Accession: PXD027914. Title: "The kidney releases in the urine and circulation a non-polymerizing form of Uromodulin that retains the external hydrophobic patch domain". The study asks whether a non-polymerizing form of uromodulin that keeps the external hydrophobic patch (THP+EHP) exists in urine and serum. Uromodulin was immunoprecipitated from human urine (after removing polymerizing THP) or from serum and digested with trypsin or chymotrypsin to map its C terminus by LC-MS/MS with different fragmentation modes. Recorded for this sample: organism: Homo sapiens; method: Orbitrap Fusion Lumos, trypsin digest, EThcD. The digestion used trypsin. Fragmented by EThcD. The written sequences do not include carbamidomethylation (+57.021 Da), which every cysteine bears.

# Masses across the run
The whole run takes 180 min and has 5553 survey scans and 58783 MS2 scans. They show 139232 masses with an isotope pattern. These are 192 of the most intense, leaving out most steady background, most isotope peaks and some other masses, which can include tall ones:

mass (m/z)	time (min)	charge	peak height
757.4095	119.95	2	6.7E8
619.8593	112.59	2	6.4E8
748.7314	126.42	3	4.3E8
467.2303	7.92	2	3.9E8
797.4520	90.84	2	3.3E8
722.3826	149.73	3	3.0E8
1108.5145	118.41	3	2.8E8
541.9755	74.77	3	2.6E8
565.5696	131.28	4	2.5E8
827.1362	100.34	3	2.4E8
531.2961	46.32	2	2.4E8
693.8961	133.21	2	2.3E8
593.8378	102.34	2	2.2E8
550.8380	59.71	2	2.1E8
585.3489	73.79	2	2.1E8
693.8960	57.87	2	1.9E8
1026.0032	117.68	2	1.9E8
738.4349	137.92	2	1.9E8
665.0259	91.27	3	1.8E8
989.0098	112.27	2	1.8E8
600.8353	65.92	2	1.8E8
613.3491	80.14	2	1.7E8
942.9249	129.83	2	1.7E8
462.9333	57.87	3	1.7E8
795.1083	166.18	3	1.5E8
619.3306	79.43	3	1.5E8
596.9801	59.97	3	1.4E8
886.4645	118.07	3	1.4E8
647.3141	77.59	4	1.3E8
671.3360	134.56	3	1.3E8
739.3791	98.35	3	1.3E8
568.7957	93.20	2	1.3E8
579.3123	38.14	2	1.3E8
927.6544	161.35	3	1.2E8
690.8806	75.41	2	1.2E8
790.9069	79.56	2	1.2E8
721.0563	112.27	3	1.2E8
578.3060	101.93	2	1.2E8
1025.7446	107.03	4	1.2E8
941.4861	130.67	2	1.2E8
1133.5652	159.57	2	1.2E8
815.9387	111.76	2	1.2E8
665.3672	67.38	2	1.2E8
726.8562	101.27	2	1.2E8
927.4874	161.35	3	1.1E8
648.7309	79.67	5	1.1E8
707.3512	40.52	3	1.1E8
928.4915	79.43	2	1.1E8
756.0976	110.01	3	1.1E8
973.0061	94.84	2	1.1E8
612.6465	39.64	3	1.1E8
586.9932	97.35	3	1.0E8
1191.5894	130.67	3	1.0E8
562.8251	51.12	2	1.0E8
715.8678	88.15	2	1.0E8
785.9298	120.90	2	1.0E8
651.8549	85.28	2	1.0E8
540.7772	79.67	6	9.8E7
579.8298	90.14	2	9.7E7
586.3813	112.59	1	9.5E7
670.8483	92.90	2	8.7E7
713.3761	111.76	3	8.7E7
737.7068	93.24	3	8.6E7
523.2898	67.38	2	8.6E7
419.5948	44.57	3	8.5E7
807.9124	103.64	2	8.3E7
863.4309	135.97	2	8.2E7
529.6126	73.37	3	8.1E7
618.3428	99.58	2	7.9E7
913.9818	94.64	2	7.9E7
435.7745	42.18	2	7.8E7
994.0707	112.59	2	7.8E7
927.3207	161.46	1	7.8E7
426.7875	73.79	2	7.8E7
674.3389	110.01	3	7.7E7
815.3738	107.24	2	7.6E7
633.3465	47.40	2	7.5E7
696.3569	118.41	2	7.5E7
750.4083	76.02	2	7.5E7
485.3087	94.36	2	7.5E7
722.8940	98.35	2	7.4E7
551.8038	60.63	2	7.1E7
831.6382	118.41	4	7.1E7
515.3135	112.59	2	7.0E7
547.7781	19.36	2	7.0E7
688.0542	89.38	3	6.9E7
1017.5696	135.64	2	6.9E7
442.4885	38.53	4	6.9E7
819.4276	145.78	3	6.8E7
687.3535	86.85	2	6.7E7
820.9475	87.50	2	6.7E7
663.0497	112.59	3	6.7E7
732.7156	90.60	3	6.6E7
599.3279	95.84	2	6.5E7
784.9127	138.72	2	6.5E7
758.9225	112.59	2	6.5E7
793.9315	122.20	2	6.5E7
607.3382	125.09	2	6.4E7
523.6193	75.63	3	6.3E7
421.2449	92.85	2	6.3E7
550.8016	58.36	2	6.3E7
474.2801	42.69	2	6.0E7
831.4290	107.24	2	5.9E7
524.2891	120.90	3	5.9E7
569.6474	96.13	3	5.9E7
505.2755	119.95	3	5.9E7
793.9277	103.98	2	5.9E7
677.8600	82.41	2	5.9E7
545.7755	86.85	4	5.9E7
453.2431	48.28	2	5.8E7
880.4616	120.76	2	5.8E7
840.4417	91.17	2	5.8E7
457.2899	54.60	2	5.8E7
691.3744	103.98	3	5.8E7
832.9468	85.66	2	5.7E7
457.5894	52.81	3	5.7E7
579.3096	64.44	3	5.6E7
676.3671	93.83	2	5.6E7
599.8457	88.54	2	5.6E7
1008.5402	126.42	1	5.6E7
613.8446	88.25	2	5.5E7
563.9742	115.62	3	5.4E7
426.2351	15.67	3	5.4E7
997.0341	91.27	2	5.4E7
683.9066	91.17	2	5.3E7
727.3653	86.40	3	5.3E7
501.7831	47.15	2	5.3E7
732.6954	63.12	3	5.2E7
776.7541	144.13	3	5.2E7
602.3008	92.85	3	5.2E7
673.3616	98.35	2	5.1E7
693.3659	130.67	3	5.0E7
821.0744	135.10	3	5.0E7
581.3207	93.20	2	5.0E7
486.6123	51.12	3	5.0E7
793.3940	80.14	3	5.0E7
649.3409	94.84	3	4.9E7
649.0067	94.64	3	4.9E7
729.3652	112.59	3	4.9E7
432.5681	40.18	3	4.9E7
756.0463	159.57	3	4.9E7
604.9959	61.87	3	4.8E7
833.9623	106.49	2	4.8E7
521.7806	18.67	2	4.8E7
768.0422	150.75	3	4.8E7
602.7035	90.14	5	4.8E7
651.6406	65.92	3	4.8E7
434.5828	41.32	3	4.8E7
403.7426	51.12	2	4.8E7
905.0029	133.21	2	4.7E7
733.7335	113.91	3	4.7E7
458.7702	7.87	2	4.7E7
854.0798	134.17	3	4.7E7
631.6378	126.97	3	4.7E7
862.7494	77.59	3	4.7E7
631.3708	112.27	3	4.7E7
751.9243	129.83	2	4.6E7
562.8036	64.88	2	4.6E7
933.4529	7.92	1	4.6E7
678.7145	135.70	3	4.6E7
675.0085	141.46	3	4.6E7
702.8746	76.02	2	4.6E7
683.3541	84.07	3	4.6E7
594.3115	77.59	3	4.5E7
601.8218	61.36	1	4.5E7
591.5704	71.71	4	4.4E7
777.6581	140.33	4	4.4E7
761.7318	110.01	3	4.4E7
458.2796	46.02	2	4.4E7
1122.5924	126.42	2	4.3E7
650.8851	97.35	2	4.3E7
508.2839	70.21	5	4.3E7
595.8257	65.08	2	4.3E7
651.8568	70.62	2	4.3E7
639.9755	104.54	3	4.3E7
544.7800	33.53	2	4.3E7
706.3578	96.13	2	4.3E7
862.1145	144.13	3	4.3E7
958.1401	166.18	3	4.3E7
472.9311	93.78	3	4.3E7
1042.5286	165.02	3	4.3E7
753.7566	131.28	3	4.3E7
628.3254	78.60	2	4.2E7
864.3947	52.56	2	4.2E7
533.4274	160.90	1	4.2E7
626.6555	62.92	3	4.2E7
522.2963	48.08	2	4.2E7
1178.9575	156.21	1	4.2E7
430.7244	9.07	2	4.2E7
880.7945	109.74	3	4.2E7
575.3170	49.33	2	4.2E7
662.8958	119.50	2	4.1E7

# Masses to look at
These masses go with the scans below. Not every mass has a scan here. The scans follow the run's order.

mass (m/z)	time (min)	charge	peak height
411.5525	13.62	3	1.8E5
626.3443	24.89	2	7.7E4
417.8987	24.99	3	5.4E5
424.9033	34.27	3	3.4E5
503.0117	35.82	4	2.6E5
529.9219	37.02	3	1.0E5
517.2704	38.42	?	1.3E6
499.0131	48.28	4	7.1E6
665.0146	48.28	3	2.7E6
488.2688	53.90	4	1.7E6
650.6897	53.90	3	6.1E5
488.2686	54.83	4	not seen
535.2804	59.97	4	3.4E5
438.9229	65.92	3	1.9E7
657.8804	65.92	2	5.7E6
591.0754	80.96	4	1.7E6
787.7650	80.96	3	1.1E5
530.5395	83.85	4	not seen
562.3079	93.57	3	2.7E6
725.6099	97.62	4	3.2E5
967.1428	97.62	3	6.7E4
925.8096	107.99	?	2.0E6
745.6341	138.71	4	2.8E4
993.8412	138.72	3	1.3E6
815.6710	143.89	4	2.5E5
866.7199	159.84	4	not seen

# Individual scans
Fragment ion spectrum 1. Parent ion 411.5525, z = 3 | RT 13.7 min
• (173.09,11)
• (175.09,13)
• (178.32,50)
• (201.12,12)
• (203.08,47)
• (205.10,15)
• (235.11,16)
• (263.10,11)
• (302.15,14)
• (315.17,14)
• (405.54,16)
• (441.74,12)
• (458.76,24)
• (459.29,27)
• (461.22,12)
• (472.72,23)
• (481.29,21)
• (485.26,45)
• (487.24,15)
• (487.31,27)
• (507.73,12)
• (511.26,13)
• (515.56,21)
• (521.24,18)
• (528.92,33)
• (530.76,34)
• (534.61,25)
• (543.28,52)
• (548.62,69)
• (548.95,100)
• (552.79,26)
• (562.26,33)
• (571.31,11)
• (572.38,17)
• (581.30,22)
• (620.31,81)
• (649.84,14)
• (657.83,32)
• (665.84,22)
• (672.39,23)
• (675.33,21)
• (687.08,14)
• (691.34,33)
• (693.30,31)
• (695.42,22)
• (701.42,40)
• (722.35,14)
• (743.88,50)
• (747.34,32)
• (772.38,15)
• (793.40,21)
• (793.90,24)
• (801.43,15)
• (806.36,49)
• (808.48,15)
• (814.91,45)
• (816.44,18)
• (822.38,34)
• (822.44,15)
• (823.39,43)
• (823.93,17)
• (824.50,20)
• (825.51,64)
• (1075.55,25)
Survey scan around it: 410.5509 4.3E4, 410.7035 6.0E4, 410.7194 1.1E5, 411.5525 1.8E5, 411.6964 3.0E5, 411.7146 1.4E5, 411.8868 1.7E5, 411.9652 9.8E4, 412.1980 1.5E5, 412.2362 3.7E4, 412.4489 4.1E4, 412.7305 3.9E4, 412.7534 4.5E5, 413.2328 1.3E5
Fragment matches: y8++ = 458.76, y10++ +GM = 552.79, y11++ +G = 581.30, z4 = 487.31, z6 +QG = 672.39, z7 +E = 801.43, c6 = 562.26, c8 +QG = 747.34, c11 +SLK = 1075.55
Proposed peptide: AGGMVEQGSLKR
Match probability: 90%
Other possibilities: none

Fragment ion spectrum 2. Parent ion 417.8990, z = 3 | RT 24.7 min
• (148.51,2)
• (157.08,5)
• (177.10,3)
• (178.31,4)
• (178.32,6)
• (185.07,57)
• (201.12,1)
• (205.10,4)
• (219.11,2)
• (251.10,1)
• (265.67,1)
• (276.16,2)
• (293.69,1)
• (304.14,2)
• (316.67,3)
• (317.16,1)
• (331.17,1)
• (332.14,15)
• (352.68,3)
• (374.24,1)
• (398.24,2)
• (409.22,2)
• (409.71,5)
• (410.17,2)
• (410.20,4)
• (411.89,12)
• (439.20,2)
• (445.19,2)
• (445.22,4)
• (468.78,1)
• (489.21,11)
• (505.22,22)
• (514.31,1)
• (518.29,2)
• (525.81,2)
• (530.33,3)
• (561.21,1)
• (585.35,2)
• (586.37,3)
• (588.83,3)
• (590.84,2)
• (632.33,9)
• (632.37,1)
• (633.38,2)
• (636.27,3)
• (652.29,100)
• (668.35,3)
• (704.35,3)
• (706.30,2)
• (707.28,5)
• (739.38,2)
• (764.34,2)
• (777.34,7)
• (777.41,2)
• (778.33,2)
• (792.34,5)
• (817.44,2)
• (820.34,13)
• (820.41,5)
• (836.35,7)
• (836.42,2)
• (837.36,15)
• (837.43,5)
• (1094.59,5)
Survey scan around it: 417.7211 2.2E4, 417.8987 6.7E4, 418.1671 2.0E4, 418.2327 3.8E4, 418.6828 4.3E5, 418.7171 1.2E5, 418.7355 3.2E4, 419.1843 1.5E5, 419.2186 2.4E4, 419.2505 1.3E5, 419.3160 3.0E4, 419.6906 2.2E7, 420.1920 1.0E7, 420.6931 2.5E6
Fragment matches: y4 = 530.33, y4++ = 265.67, y7++ +PPA = 398.24, z4 = 514.31, z5 +A = 585.35, c6 = 668.35, c7 +A = 739.38, c10 +LIE = 1094.59, b4-H2O = 439.20, b6-H2O++ = 317.16, b7-H2O = 704.35, b7-H2O++ = 352.68, b8-H2O = 817.44, b8-H2O++ = 409.22, b8-NH3++ = 409.71, prec-H2O+++ = 411.89
Proposed peptide: EGNRPPALIER
Match probability: 90%
Other possibilities: none

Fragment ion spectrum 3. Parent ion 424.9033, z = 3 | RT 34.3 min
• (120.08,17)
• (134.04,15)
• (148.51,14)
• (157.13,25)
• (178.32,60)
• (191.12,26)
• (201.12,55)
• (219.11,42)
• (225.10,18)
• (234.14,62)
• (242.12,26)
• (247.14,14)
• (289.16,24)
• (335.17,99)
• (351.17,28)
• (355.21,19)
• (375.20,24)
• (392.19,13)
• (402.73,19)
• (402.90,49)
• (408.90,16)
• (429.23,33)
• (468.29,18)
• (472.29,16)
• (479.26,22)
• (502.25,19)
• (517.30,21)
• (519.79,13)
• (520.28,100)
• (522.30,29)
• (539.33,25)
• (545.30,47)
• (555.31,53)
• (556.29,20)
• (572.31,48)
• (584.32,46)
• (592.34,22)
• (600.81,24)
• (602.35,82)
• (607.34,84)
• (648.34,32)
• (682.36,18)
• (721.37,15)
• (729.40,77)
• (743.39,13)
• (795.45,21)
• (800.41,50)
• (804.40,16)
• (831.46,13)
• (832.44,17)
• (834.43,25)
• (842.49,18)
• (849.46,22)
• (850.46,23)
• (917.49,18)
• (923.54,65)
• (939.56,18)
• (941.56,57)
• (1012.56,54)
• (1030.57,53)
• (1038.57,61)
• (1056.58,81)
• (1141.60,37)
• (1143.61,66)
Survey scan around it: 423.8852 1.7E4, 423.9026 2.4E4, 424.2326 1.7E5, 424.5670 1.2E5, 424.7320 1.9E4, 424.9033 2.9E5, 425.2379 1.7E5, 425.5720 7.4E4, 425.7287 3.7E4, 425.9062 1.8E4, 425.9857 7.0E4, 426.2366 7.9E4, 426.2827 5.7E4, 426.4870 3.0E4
Fragment matches: y2 +SK = 234.14, y8 = 939.56, z5 = 545.30, z6 +H = 682.36, z7 +L = 795.45, z8 +K = 923.54, z9 +D = 1038.57, z9++ = 519.79, z10++ +A = 555.31, b2 +FA = 219.11, b9++ = 520.28, c3 +FAD = 351.17, c4 +K = 479.26, c5 +L = 592.34, c6 +H = 729.40, c7 +L = 842.49, c8 +V = 941.56, c9 +D = 1056.58, c10 +S = 1143.61, c10++ = 572.31, a2 = 191.12, imm. F = 120.08
Proposed peptide: FADKLHLVDSK
Match probability: 99%
Other possibilities: none

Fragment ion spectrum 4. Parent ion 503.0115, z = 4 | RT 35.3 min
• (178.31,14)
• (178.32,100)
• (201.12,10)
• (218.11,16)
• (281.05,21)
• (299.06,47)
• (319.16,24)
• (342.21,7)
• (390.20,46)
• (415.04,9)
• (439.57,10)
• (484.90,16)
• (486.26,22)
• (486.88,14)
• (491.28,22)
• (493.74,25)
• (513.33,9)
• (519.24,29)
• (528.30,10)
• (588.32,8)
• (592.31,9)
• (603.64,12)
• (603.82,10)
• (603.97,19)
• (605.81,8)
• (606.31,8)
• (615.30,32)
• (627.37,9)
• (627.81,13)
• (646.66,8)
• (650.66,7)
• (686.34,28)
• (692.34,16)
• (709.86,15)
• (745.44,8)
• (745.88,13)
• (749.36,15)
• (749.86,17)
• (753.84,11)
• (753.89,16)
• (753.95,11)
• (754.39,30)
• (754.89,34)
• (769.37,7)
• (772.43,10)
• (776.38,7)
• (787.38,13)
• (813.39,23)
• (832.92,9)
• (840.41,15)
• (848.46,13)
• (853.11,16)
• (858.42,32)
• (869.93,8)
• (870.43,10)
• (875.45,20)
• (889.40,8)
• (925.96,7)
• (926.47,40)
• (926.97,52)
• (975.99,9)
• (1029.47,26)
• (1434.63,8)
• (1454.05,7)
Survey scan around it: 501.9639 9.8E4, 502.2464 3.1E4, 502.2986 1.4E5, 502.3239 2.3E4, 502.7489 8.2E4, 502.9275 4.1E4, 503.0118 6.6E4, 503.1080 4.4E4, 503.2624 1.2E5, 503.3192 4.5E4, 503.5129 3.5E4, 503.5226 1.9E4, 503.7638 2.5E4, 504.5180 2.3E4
Fragment matches: y6 = 772.43, y15+++ = 603.64, z4 = 513.33, z5 +N = 627.37, z8++ +KPE = 491.28, z10++ +HG = 588.32, z12++ +DQ = 709.86, z14++ +M[Oxidation]V = 832.92, b2 +SL = 201.12, c5 = 592.31, c9 = 1029.47, c11++ +KP = 627.81, c12++ +E = 692.34, c13++ +N = 749.36, c14++ +Q = 813.39, c15++ +L = 869.93, c16++ +L = 926.47, y15+++ isotope = 603.97, c13++ isotope = 749.86, c15++ isotope = 870.43, c16++ isotope = 926.97
Proposed peptide: SLQM[Oxidation]VDQHGKPENQLLR
Match probability: 99%
Other possibilities: none

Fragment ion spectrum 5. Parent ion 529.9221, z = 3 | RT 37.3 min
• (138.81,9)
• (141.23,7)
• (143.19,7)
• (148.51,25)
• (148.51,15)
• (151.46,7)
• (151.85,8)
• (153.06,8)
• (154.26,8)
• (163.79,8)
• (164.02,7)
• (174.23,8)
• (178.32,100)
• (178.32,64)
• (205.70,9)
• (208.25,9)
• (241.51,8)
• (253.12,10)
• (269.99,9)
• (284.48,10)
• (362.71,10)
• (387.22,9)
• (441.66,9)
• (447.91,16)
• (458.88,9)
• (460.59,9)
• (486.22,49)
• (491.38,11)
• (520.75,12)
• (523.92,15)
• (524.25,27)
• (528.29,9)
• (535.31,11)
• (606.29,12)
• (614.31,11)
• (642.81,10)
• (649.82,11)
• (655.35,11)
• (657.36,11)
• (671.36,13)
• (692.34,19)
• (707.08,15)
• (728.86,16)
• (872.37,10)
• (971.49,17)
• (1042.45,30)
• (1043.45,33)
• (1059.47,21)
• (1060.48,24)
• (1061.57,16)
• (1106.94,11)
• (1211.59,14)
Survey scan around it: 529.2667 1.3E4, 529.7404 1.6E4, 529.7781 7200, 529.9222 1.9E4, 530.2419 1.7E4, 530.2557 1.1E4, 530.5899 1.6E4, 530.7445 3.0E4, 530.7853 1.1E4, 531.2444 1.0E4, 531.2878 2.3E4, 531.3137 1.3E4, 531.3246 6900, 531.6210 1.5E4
Fragment matches: y11++ = 614.31, y12++ +A = 649.82, y14++ +GT = 728.86, z5 = 535.31, z11 = 1211.59, z11++ = 606.29, z13++ +TA = 692.34, b9-H2O = 872.37, prec-H2O+++ = 523.92, prec-H2O+++ isotope = 524.25
Proposed peptide: MGTAEIESAM[Oxidation]VAHPK
Match probability: 90%
Other possibilities: none

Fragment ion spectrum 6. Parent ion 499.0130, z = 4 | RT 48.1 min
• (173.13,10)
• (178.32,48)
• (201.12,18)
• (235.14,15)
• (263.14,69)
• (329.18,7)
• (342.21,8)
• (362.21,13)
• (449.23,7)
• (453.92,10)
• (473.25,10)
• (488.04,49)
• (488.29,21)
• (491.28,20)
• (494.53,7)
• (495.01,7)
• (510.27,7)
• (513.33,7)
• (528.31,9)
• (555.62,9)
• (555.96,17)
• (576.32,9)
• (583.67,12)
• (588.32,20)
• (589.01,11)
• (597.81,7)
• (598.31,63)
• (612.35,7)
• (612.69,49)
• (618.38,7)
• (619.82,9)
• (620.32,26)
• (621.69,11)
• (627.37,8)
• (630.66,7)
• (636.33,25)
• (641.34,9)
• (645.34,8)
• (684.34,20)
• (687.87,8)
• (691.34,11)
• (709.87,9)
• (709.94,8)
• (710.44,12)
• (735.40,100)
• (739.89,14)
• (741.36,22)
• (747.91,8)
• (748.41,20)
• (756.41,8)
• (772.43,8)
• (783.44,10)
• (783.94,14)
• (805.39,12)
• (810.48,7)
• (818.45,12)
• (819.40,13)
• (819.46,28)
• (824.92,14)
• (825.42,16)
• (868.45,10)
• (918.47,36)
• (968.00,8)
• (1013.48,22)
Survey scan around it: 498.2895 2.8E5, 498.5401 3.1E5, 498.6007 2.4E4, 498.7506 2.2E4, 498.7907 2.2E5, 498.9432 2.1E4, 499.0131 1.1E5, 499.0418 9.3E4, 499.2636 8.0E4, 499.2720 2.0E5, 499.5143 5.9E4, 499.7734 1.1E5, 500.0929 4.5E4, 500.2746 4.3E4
Against scan 4, this peptide measures about 15.99 Da lighter. Recurring here: scan 4's b2, y6, z4, z5, z8++, z10++ and z12++. Shifted by that mass, divided by the ion's charge: that scan's c5 to 576.32, c9 to 1013.48, c11++ to 619.82, c12++ to 684.34, c13++ to 741.36.
Fragment matches: y6 = 772.43, y14+++ = 555.62, y15+++ +Q = 598.31, z4 = 513.33, z5 +N = 627.37, z6 +E = 756.41, z8++ +KP = 491.28, z10++ +HG = 588.32, z12++ +DQ = 709.87, z14++ +MV = 824.92, z16+++ +LQ = 630.66, b2 +SL = 201.12, b3 +Q = 329.18, c5 = 576.32, c6 +D = 691.34, c7 +Q = 819.40, c9 +HG = 1013.48, c11++ +KP = 619.82, c12++ +E = 684.34, c13++ +N = 741.36, c14++ +Q = 805.39, c16++ +LL = 918.47, a2 = 173.13, y14+++ isotope = 555.96, z14++ isotope = 825.42
Proposed peptide: SLQMVDQHGKPENQLLR
Match probability: 99%
Other possibilities: none

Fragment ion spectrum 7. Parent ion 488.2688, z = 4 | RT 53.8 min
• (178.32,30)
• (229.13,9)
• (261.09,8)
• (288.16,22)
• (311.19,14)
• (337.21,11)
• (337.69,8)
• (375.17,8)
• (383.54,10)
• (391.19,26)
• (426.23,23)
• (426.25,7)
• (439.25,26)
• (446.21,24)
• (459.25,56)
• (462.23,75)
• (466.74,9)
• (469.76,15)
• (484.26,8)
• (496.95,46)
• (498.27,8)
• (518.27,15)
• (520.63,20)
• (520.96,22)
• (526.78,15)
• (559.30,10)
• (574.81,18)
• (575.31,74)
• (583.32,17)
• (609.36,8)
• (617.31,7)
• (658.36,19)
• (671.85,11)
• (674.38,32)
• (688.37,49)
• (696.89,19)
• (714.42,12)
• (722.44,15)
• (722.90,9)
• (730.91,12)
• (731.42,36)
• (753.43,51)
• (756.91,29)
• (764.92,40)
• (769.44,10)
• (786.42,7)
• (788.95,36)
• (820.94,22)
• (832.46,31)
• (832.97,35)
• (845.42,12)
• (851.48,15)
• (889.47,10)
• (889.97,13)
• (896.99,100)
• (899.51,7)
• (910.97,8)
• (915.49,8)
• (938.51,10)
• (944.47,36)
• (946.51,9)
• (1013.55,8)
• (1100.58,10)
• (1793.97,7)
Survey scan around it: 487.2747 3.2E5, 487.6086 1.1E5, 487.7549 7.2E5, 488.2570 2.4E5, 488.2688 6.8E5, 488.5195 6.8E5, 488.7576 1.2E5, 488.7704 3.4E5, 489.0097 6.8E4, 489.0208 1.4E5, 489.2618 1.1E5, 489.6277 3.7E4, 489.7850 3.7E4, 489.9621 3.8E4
Fragment matches: y3 +SER = 391.19, y4 +A = 462.23, y5 +I = 575.31, y5++ = 288.16, y6 +V = 674.38, y6++ = 337.69, y15++ = 764.92, z3 +SER = 375.17, z4 +A = 446.21, z5 +I = 559.30, z6 +V = 658.36, z7 +Q = 786.42, z8 +L = 899.51, z10 +GG = 1013.55, z11 +S = 1100.58, z13++ +LE = 671.85, z15++ +AV = 756.91, z16++ +Q = 820.94, z17++ +H = 889.47, b10++ = 518.27, b11++ +L = 574.81, b11+++ = 383.54, b12+++ +Q = 426.23, b13++ +V = 688.37, b13+++ = 459.25, b14+++ +I = 496.95, b15+++ +A = 520.63, c2 +RH = 311.19, c3 +Q = 439.25, c5 +AV = 609.36, c6 +L = 722.44, c7 +E = 851.48, c7++ = 426.25, c8 +S = 938.51, c8++ = 469.76, c9++ +G = 498.27, c10++ +G = 526.78, c11++ +L = 583.32, c13++ +QV = 696.89, c14++ +I = 753.43, c15++ +A = 788.95, c16++ +S = 832.46, c17++ +E = 896.99, b15+++ isotope = 520.96, c16++ isotope = 832.97, z17++ isotope = 889.97
Proposed peptide: RHQAVLESGGLQVIASER
Match probability: 99%
Other possibilities: none

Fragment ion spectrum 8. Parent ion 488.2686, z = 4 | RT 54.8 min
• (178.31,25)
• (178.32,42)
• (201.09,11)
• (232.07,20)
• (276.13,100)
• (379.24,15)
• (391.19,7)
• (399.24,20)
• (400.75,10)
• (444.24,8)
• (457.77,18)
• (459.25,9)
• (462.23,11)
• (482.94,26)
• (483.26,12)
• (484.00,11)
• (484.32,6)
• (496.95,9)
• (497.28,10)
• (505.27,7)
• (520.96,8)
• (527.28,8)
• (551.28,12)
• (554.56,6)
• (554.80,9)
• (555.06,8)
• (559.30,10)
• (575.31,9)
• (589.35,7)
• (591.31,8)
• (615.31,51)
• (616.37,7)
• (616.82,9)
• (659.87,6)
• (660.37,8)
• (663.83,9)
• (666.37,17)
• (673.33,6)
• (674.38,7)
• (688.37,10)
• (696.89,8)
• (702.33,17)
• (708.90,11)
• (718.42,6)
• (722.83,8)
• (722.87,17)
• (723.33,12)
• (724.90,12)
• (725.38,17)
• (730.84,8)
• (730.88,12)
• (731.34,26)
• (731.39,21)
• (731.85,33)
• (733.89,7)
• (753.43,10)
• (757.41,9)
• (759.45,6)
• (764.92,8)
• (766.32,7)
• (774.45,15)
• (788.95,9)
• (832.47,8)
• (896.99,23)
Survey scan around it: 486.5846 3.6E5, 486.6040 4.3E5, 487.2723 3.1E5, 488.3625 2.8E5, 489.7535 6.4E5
Same precursor as scan 7. Recurring here: scan 7's c15++, c16++, c17++, y3, y4, y5, y6 and y15++.
Fragment matches: y3 +SER = 391.19, y4 +A = 462.23, y5 +I = 575.31, y6 +V = 674.38, y15++ = 764.92, b13++ = 688.37, b13+++ = 459.25, b14+++ +I = 496.95, c13++ = 696.89, c14++ +I = 753.43, c15++ +A = 788.95, c16++ +S = 832.47, c17++ +E = 896.99, b14+++ isotope = 497.28
Proposed peptide: RHQAVLESGGLQVIASER
Match probability: 90%
Other possibilities: none

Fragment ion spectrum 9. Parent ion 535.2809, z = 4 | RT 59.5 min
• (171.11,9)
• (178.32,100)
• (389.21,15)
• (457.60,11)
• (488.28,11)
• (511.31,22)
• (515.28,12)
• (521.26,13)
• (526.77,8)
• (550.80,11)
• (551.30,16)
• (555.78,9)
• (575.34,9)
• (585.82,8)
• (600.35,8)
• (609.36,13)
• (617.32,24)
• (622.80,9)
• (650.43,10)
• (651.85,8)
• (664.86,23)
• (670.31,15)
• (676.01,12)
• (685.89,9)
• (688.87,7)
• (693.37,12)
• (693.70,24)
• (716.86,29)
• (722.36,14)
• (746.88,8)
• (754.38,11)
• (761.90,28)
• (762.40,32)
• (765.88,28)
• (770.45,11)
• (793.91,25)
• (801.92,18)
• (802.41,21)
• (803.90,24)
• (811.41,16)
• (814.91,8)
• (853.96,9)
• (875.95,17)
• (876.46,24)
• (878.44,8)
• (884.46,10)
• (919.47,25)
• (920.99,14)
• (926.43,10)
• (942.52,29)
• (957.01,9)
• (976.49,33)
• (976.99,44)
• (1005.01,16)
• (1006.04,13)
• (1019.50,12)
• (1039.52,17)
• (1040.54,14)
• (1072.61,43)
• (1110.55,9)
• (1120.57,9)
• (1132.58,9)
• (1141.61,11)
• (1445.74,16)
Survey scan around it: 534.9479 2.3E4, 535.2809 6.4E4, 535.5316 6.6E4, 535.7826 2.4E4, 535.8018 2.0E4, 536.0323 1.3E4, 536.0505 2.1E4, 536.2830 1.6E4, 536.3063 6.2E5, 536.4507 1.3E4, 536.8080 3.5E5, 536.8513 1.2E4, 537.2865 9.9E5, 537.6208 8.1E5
Fragment matches: y15+++ = 551.30, z5 = 609.36, z9++ = 515.28, z10++ +A = 550.80, z12++ +DL = 664.86, z13++ +G = 693.37, z14++ +H = 761.90, z16++ +DI = 875.95, z17++ +S = 919.47, z18++ +N = 976.49, b2 +IG = 171.11, c4 = 389.21, c6 +DI = 617.32, c7 +H = 754.38, c8 +G = 811.41, c9 +D = 926.43, c10 +L = 1039.52, c11 +A = 1110.55, c11++ = 555.78, c14++ +YVA = 722.36, c15++ +S = 765.88, c17++ +QP = 878.44, c19++ +RP = 1005.01, z14++ isotope = 762.40, z16++ isotope = 876.46, z18++ isotope = 976.99
Proposed peptide: IGNSDIHGDLAYVASQPRPK
Match probability: 99%
Other possibilities: none

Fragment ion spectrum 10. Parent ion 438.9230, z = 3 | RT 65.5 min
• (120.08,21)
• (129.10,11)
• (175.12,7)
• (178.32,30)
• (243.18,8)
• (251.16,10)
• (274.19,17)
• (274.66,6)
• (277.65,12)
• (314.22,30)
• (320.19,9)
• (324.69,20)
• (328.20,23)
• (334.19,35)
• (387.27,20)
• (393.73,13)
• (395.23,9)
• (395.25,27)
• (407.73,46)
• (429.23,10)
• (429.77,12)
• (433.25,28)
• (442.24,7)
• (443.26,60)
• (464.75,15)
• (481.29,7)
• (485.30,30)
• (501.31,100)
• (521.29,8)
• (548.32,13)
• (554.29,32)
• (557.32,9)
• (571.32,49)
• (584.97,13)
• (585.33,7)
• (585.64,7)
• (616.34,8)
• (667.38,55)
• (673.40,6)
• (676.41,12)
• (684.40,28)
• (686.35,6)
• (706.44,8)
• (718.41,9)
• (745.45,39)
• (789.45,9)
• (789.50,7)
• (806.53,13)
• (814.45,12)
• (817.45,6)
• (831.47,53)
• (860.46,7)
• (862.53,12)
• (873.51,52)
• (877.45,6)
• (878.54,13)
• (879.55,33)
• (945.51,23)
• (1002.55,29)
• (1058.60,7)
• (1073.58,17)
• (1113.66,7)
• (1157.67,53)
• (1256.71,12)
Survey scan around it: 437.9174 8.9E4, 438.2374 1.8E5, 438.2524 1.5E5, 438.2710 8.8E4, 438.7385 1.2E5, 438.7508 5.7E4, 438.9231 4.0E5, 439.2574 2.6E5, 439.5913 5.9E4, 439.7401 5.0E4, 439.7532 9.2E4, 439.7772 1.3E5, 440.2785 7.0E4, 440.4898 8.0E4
Fragment matches: y1 +R = 175.12, y2 +V = 274.19, y3 +L = 387.27, y4 +N = 501.31, y4++ = 251.16, y5++ +F = 324.69, z4 = 485.30, z6 +LF = 745.45, z7 +Q = 873.51, z8 +E = 1002.55, z9 +A = 1073.58, b5 = 554.29, b5++ = 277.65, b6 +L = 667.38, b6++ = 334.19, b7 +F = 814.45, b7++ = 407.73, b8++ +N = 464.75, b9++ +L = 521.29, c2 +KP = 243.18, c3 +A = 314.22, c4 +E = 443.26, c5 +Q = 571.32, c6 +L = 684.40, c7 +F = 831.47, c8 +N = 945.51, c9 +L = 1058.60, c10 +V = 1157.67, prec-NH3+++ = 433.25, PAEQLF internal = 686.35, imm. F = 120.08
Proposed peptide: KPAEQLFNLVR
Match probability: 99%
Other possibilities: none

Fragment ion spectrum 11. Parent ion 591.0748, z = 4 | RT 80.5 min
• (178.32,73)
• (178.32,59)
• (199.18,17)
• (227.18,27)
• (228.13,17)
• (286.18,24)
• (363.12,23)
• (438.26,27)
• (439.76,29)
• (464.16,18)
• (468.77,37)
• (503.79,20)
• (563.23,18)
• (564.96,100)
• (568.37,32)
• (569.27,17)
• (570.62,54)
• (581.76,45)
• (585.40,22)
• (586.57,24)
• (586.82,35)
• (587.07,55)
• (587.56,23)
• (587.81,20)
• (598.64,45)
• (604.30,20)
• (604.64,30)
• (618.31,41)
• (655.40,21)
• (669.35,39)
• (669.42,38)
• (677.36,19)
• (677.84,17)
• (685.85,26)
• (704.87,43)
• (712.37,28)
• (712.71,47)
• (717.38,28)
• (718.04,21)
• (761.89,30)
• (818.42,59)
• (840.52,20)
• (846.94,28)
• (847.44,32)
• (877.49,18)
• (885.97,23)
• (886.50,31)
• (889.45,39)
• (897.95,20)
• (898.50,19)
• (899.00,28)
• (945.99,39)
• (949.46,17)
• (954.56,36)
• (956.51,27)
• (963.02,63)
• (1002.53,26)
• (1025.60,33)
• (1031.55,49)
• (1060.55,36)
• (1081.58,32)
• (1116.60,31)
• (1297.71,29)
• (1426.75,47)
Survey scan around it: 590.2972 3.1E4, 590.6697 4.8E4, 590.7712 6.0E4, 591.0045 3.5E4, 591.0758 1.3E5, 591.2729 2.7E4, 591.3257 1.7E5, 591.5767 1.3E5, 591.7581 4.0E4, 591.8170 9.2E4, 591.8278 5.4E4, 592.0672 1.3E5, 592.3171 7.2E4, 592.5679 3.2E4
Fragment matches: y12++ = 677.36, y16++ = 846.94, y16+++ = 564.96, y17+++ +T = 598.64, y20+++ +DLL = 712.37, z4 = 438.26, z8++ = 468.77, z12++ = 669.35, z13++ +A = 704.87, z14++ +N = 761.89, z17++ +TPG = 889.45, z18++ +L = 945.99, z19++ +L = 1002.53, b2 +LI = 227.18, b5 +DLL = 568.37, b6 +T = 669.42, c5 = 585.40, c8 +TPG = 840.52, c9 +N = 954.56, c10 +A = 1025.60, c13 +NAS = 1297.71, c14 +E = 1426.75, c17++ +QLK = 898.50, c18++ +E = 963.02, c19++ +H = 1031.55, c21++ +VA = 1116.60, a2 = 199.18, prec-H2O++++ = 586.57, prec-NH3++++ = 586.82, prec-NH3++++ isotope = 587.07, y20+++ isotope = 712.71, y16++ isotope = 847.44, c17++ isotope = 899.00
Proposed peptide: LIDLLTPGNANASEQLKEHVAK
Match probability: 99%
Other possibilities: none

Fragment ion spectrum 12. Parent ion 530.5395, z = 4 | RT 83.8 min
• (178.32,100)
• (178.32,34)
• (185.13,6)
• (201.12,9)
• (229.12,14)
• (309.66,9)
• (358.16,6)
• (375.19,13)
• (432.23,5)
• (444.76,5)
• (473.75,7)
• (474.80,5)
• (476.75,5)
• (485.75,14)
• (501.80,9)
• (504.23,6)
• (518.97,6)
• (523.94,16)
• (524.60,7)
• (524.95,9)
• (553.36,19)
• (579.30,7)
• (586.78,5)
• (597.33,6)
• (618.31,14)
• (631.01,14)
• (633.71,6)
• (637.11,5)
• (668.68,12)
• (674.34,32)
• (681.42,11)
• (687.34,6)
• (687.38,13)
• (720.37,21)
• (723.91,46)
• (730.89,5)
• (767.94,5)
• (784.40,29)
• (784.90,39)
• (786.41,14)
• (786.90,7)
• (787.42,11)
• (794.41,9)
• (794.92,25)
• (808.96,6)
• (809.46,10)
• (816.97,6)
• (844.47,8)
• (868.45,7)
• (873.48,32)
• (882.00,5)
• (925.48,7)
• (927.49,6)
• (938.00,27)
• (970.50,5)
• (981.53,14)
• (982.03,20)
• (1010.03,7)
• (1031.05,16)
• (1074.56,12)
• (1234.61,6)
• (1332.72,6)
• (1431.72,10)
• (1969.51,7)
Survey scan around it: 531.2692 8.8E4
Fragment matches: y14++ = 816.97, y16+++ +EE = 631.01, z5 = 553.36, z6 +Q = 681.42, z10++ = 597.33, z12++ +RP = 723.91, z14++ +VA = 808.96, z15++ +E = 873.48, z16++ +E = 938.00, z17+++ +E = 668.68, b2 +VE = 229.12, b3 +E = 358.16, b10++ = 586.78, c3 +VEE = 375.19, c4 +E = 504.23, c6 +VA = 674.34, c8 +RP = 927.49, c9 +F = 1074.56, c12++ +DLH = 720.37, c13++ +Q = 784.40, c15++ +AP = 868.45, c15+++ = 579.30, c17++ +LL = 981.53, a2 = 201.12, c13++ isotope = 784.90, z14++ isotope = 809.46, c17++ isotope = 982.03
Proposed peptide: VEEEVARPFDLHQAPLLR
Match probability: 99%
Other possibilities: none

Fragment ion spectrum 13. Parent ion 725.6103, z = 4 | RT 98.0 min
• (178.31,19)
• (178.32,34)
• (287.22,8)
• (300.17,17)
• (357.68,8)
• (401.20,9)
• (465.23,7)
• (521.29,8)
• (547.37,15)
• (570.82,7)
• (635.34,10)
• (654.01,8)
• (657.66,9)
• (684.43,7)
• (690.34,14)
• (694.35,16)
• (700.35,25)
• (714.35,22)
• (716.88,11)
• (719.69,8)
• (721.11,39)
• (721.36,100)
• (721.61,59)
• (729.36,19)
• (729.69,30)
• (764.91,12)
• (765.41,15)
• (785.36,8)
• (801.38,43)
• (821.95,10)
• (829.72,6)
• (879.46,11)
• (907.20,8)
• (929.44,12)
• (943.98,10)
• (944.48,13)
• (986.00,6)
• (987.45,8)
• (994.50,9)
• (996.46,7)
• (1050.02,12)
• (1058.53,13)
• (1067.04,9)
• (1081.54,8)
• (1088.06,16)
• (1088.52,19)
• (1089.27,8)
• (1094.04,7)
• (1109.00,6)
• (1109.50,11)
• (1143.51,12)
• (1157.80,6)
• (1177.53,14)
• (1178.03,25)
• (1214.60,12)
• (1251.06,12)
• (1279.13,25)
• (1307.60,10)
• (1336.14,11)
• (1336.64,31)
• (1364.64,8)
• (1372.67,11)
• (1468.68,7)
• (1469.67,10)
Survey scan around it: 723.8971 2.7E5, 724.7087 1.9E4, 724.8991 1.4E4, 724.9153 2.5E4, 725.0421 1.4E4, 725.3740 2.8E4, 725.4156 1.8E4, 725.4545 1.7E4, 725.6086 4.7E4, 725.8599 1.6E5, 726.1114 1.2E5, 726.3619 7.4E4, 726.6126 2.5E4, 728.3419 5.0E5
Fragment matches: y6 = 714.35, y6++ = 357.68, y7 +S = 801.38, y7++ = 401.20, y8 +Q = 929.44, y8++ = 465.23, z7 = 785.36, z10 +ETQ = 1143.51, z13 +LPD = 1468.68, z17++ = 987.45, z19++ +GW = 1109.00, z20++ +H = 1177.53, z21++ +F = 1251.06, z22++ +L = 1307.60, b12++ = 764.91, b16++ = 986.00, b16+++ = 657.66, b17++ +Q = 1050.02, b17+++ = 700.35, b18+++ +S = 729.36, c2 +RI = 287.22, c4 +LF = 547.37, c5 +H = 684.43, c8++ +GWN = 521.29, c9++ +V = 570.82, c10++ +E = 635.34, c11++ +Y = 716.88, c13++ +LP = 821.95, c14++ +D = 879.46, c15++ +E = 943.98, c16++ +T = 994.50, c17++ +Q = 1058.53, c20++ +SPQ = 1214.60, c21++ +E = 1279.13, c22++ +N = 1336.14, prec-H2O++++ = 721.11, prec-NH3++++ = 721.36, prec-NH3++++ isotope = 721.61, b18+++ isotope = 729.69, b12++ isotope = 765.41, c15++ isotope = 944.48, z19++ isotope = 1109.50, z20++ isotope = 1178.03, c22++ isotope = 1336.64, z13 isotope = 1469.67
Proposed peptide: RILFHGWNVEYLPDETQSPQENAR
Match probability: 99%
Other possibilities: none

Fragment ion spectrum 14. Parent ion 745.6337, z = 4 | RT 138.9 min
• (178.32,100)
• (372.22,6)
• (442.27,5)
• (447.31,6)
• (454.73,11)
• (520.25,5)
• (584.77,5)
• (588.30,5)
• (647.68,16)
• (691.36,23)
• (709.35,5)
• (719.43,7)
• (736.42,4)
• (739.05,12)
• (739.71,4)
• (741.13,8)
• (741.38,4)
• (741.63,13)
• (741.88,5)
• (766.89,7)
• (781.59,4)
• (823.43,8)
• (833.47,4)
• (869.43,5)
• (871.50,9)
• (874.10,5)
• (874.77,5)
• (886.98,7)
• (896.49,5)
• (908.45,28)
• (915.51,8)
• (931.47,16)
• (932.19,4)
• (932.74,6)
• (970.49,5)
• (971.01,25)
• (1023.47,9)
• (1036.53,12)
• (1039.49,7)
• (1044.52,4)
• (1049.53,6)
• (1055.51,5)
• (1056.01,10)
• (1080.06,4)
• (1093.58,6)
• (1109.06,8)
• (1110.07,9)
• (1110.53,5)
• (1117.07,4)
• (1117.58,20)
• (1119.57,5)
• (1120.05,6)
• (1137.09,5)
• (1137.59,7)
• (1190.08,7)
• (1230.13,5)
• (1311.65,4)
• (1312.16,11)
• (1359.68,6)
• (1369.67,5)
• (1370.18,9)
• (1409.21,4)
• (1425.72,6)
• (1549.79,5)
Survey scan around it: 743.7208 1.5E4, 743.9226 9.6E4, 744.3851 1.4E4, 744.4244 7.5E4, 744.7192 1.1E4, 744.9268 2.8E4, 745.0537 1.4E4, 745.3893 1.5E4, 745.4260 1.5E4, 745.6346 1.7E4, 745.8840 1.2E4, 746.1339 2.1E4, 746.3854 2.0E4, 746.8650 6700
Fragment matches: y7 = 908.45, y7++ = 454.73, y8 +M = 1039.49, y8++ = 520.25, y9++ +E = 584.77, y18+++ = 709.35, y23+++ = 874.10, z8 = 1023.47, z18++ = 1055.51, z21++ +APT = 1190.08, b18++ = 971.01, b19++ +M = 1036.53, c8 = 871.50, c13++ = 719.43, c16++ +NGG = 833.47, c20++ = 1093.58, c21++ +S = 1137.09, c22++ +W = 1230.13, c23++ +Y = 1311.65, c25++ +DI = 1425.72, b21-H2O++ = 1119.57, b21-NH3++ = 1120.05, prec-H2O++++ = 741.13, prec-NH3++++ = 741.38, prec-NH3++++ isotope = 741.63, prec-NH3++++ 2nd isotope = 741.88, z18++ isotope = 1056.01, c21++ isotope = 1137.59, c23++ isotope = 1312.16
Proposed peptide: FVLPQAPTRPVTINGGYEMPSWYDIK
Match probability: 99%
Other possibilities: none

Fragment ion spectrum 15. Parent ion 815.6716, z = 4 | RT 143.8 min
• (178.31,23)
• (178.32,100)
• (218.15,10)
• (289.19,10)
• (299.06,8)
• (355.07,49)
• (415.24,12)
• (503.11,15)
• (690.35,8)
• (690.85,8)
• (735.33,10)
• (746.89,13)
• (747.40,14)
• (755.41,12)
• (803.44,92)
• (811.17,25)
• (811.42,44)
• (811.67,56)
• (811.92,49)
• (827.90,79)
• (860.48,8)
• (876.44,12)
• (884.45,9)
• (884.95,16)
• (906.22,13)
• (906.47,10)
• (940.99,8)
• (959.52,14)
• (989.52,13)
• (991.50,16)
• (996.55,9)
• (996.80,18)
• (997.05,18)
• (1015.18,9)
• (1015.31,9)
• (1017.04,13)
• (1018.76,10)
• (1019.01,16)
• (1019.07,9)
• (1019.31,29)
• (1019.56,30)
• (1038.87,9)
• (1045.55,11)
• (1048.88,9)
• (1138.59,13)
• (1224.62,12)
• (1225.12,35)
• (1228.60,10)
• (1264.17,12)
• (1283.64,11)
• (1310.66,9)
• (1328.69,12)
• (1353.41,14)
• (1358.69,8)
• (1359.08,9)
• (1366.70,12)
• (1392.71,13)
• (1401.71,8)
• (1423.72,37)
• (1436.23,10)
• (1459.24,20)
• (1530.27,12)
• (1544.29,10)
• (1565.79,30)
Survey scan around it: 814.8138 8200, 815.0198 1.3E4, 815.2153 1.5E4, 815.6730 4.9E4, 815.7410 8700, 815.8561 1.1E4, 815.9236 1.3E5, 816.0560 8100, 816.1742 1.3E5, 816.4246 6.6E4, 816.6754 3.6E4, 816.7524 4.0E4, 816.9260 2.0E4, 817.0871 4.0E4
Fragment matches: y2 +AK = 218.15, y3 +A = 289.19, y17++ = 827.90, y18++ +I = 884.45, y19++ +L = 940.99, z5 = 415.24, z13 = 1228.60, z18++ = 876.44, z20++ +IL = 989.52, z23++ +LAN = 1138.59, z27++ = 1392.71, z28++ +S = 1436.23, b12++ = 690.35, b13++ +L = 746.89, b14++ +I = 803.44, c6 = 735.33, c11 = 1283.64, c13++ +IL = 755.41, c15++ +IP = 860.48, c17++ +TP = 959.52, c18++ +D = 1017.04, c19++ +G = 1045.55, c25++ = 1366.70, c26++ +N = 1423.72, c27++ +A = 1459.24, c29++ +AA = 1530.27, c30++ +A = 1565.79, prec-H2O++++ = 811.17, prec-NH3++++ = 811.42, b12++ isotope = 690.85, b13++ isotope = 747.40, prec-NH3++++ isotope = 811.67, prec-NH3++++ 2nd isotope = 811.92, y18++ isotope = 884.95
Proposed peptide: MQLSEELHLANILIPTPDGANSEQLNAAAAK
Match probability: 99%
Other possibilities: none

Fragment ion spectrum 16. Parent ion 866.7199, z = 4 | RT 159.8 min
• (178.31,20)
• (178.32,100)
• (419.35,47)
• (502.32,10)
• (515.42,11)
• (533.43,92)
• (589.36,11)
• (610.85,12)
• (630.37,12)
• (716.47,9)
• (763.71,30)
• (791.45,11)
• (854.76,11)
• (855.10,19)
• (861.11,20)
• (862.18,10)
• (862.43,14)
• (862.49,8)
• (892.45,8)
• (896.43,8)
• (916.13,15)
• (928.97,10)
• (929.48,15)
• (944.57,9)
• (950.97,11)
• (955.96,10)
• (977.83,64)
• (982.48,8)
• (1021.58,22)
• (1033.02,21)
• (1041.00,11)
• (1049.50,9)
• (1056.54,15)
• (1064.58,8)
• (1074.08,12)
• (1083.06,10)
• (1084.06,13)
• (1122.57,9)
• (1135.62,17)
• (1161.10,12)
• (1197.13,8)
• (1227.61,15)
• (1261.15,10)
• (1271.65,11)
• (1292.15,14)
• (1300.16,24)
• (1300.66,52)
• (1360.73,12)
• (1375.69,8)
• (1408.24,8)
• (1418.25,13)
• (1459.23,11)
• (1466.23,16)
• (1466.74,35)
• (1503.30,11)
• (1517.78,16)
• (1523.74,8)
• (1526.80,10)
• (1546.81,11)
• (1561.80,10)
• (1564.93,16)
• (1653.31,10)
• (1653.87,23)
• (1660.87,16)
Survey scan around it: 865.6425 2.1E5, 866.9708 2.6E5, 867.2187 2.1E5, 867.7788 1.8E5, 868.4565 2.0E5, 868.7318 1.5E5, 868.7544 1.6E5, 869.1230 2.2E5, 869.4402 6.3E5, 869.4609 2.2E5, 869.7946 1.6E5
Fragment matches: y8 = 892.45, z6 = 630.37, z17++ = 950.97, z21++ = 1161.10, z23++ +EA = 1261.15, z28++ = 1517.78, c7 = 716.47, c9 +DI = 944.57, c15 = 1564.93, c19++ = 1021.58, c25++ = 1360.73, c26++ +D = 1418.25, c28++ +AV = 1503.30, c29++ +S = 1546.81, c31++ +TI = 1653.87
Proposed peptide: KVVSTLADIEALPIPDPHKDLGYVMDAVSTIR
Match probability: 90%
Other possibilities: none

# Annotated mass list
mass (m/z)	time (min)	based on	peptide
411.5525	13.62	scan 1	AGGMVEQGSLKR
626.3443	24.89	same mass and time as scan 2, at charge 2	EGNRPPALIER
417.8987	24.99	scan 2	EGNRPPALIER
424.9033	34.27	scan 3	FADKLHLVDSK
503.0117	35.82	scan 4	SLQM[Oxidation]VDQHGKPENQLLR
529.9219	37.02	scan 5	MGTAEIESAM[Oxidation]VAHPK
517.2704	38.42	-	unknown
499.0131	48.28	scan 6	SLQMVDQHGKPENQLLR
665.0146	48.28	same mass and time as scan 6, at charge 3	SLQMVDQHGKPENQLLR
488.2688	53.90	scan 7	RHQAVLESGGLQVIASER
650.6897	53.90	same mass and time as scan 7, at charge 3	RHQAVLESGGLQVIASER
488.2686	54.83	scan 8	RHQAVLESGGLQVIASER
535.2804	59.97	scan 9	IGNSDIHGDLAYVASQPRPK
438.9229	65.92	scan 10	KPAEQLFNLVR
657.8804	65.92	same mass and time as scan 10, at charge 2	KPAEQLFNLVR
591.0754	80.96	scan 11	LIDLLTPGNANASEQLKEHVAK
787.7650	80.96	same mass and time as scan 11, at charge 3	LIDLLTPGNANASEQLKEHVAK
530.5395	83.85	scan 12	VEEEVARPFDLHQAPLLR
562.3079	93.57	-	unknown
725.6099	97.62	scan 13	RILFHGWNVEYLPDETQSPQENAR
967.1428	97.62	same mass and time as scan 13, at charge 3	RILFHGWNVEYLPDETQSPQENAR
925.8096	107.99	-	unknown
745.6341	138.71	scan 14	FVLPQAPTRPVTINGGYEMPSWYDIK
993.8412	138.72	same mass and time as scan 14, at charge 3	FVLPQAPTRPVTINGGYEMPSWYDIK
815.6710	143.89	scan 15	MQLSEELHLANILIPTPDGANSEQLNAAAAK
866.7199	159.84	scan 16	KVVSTLADIEALPIPDPHKDLGYVMDAVSTIR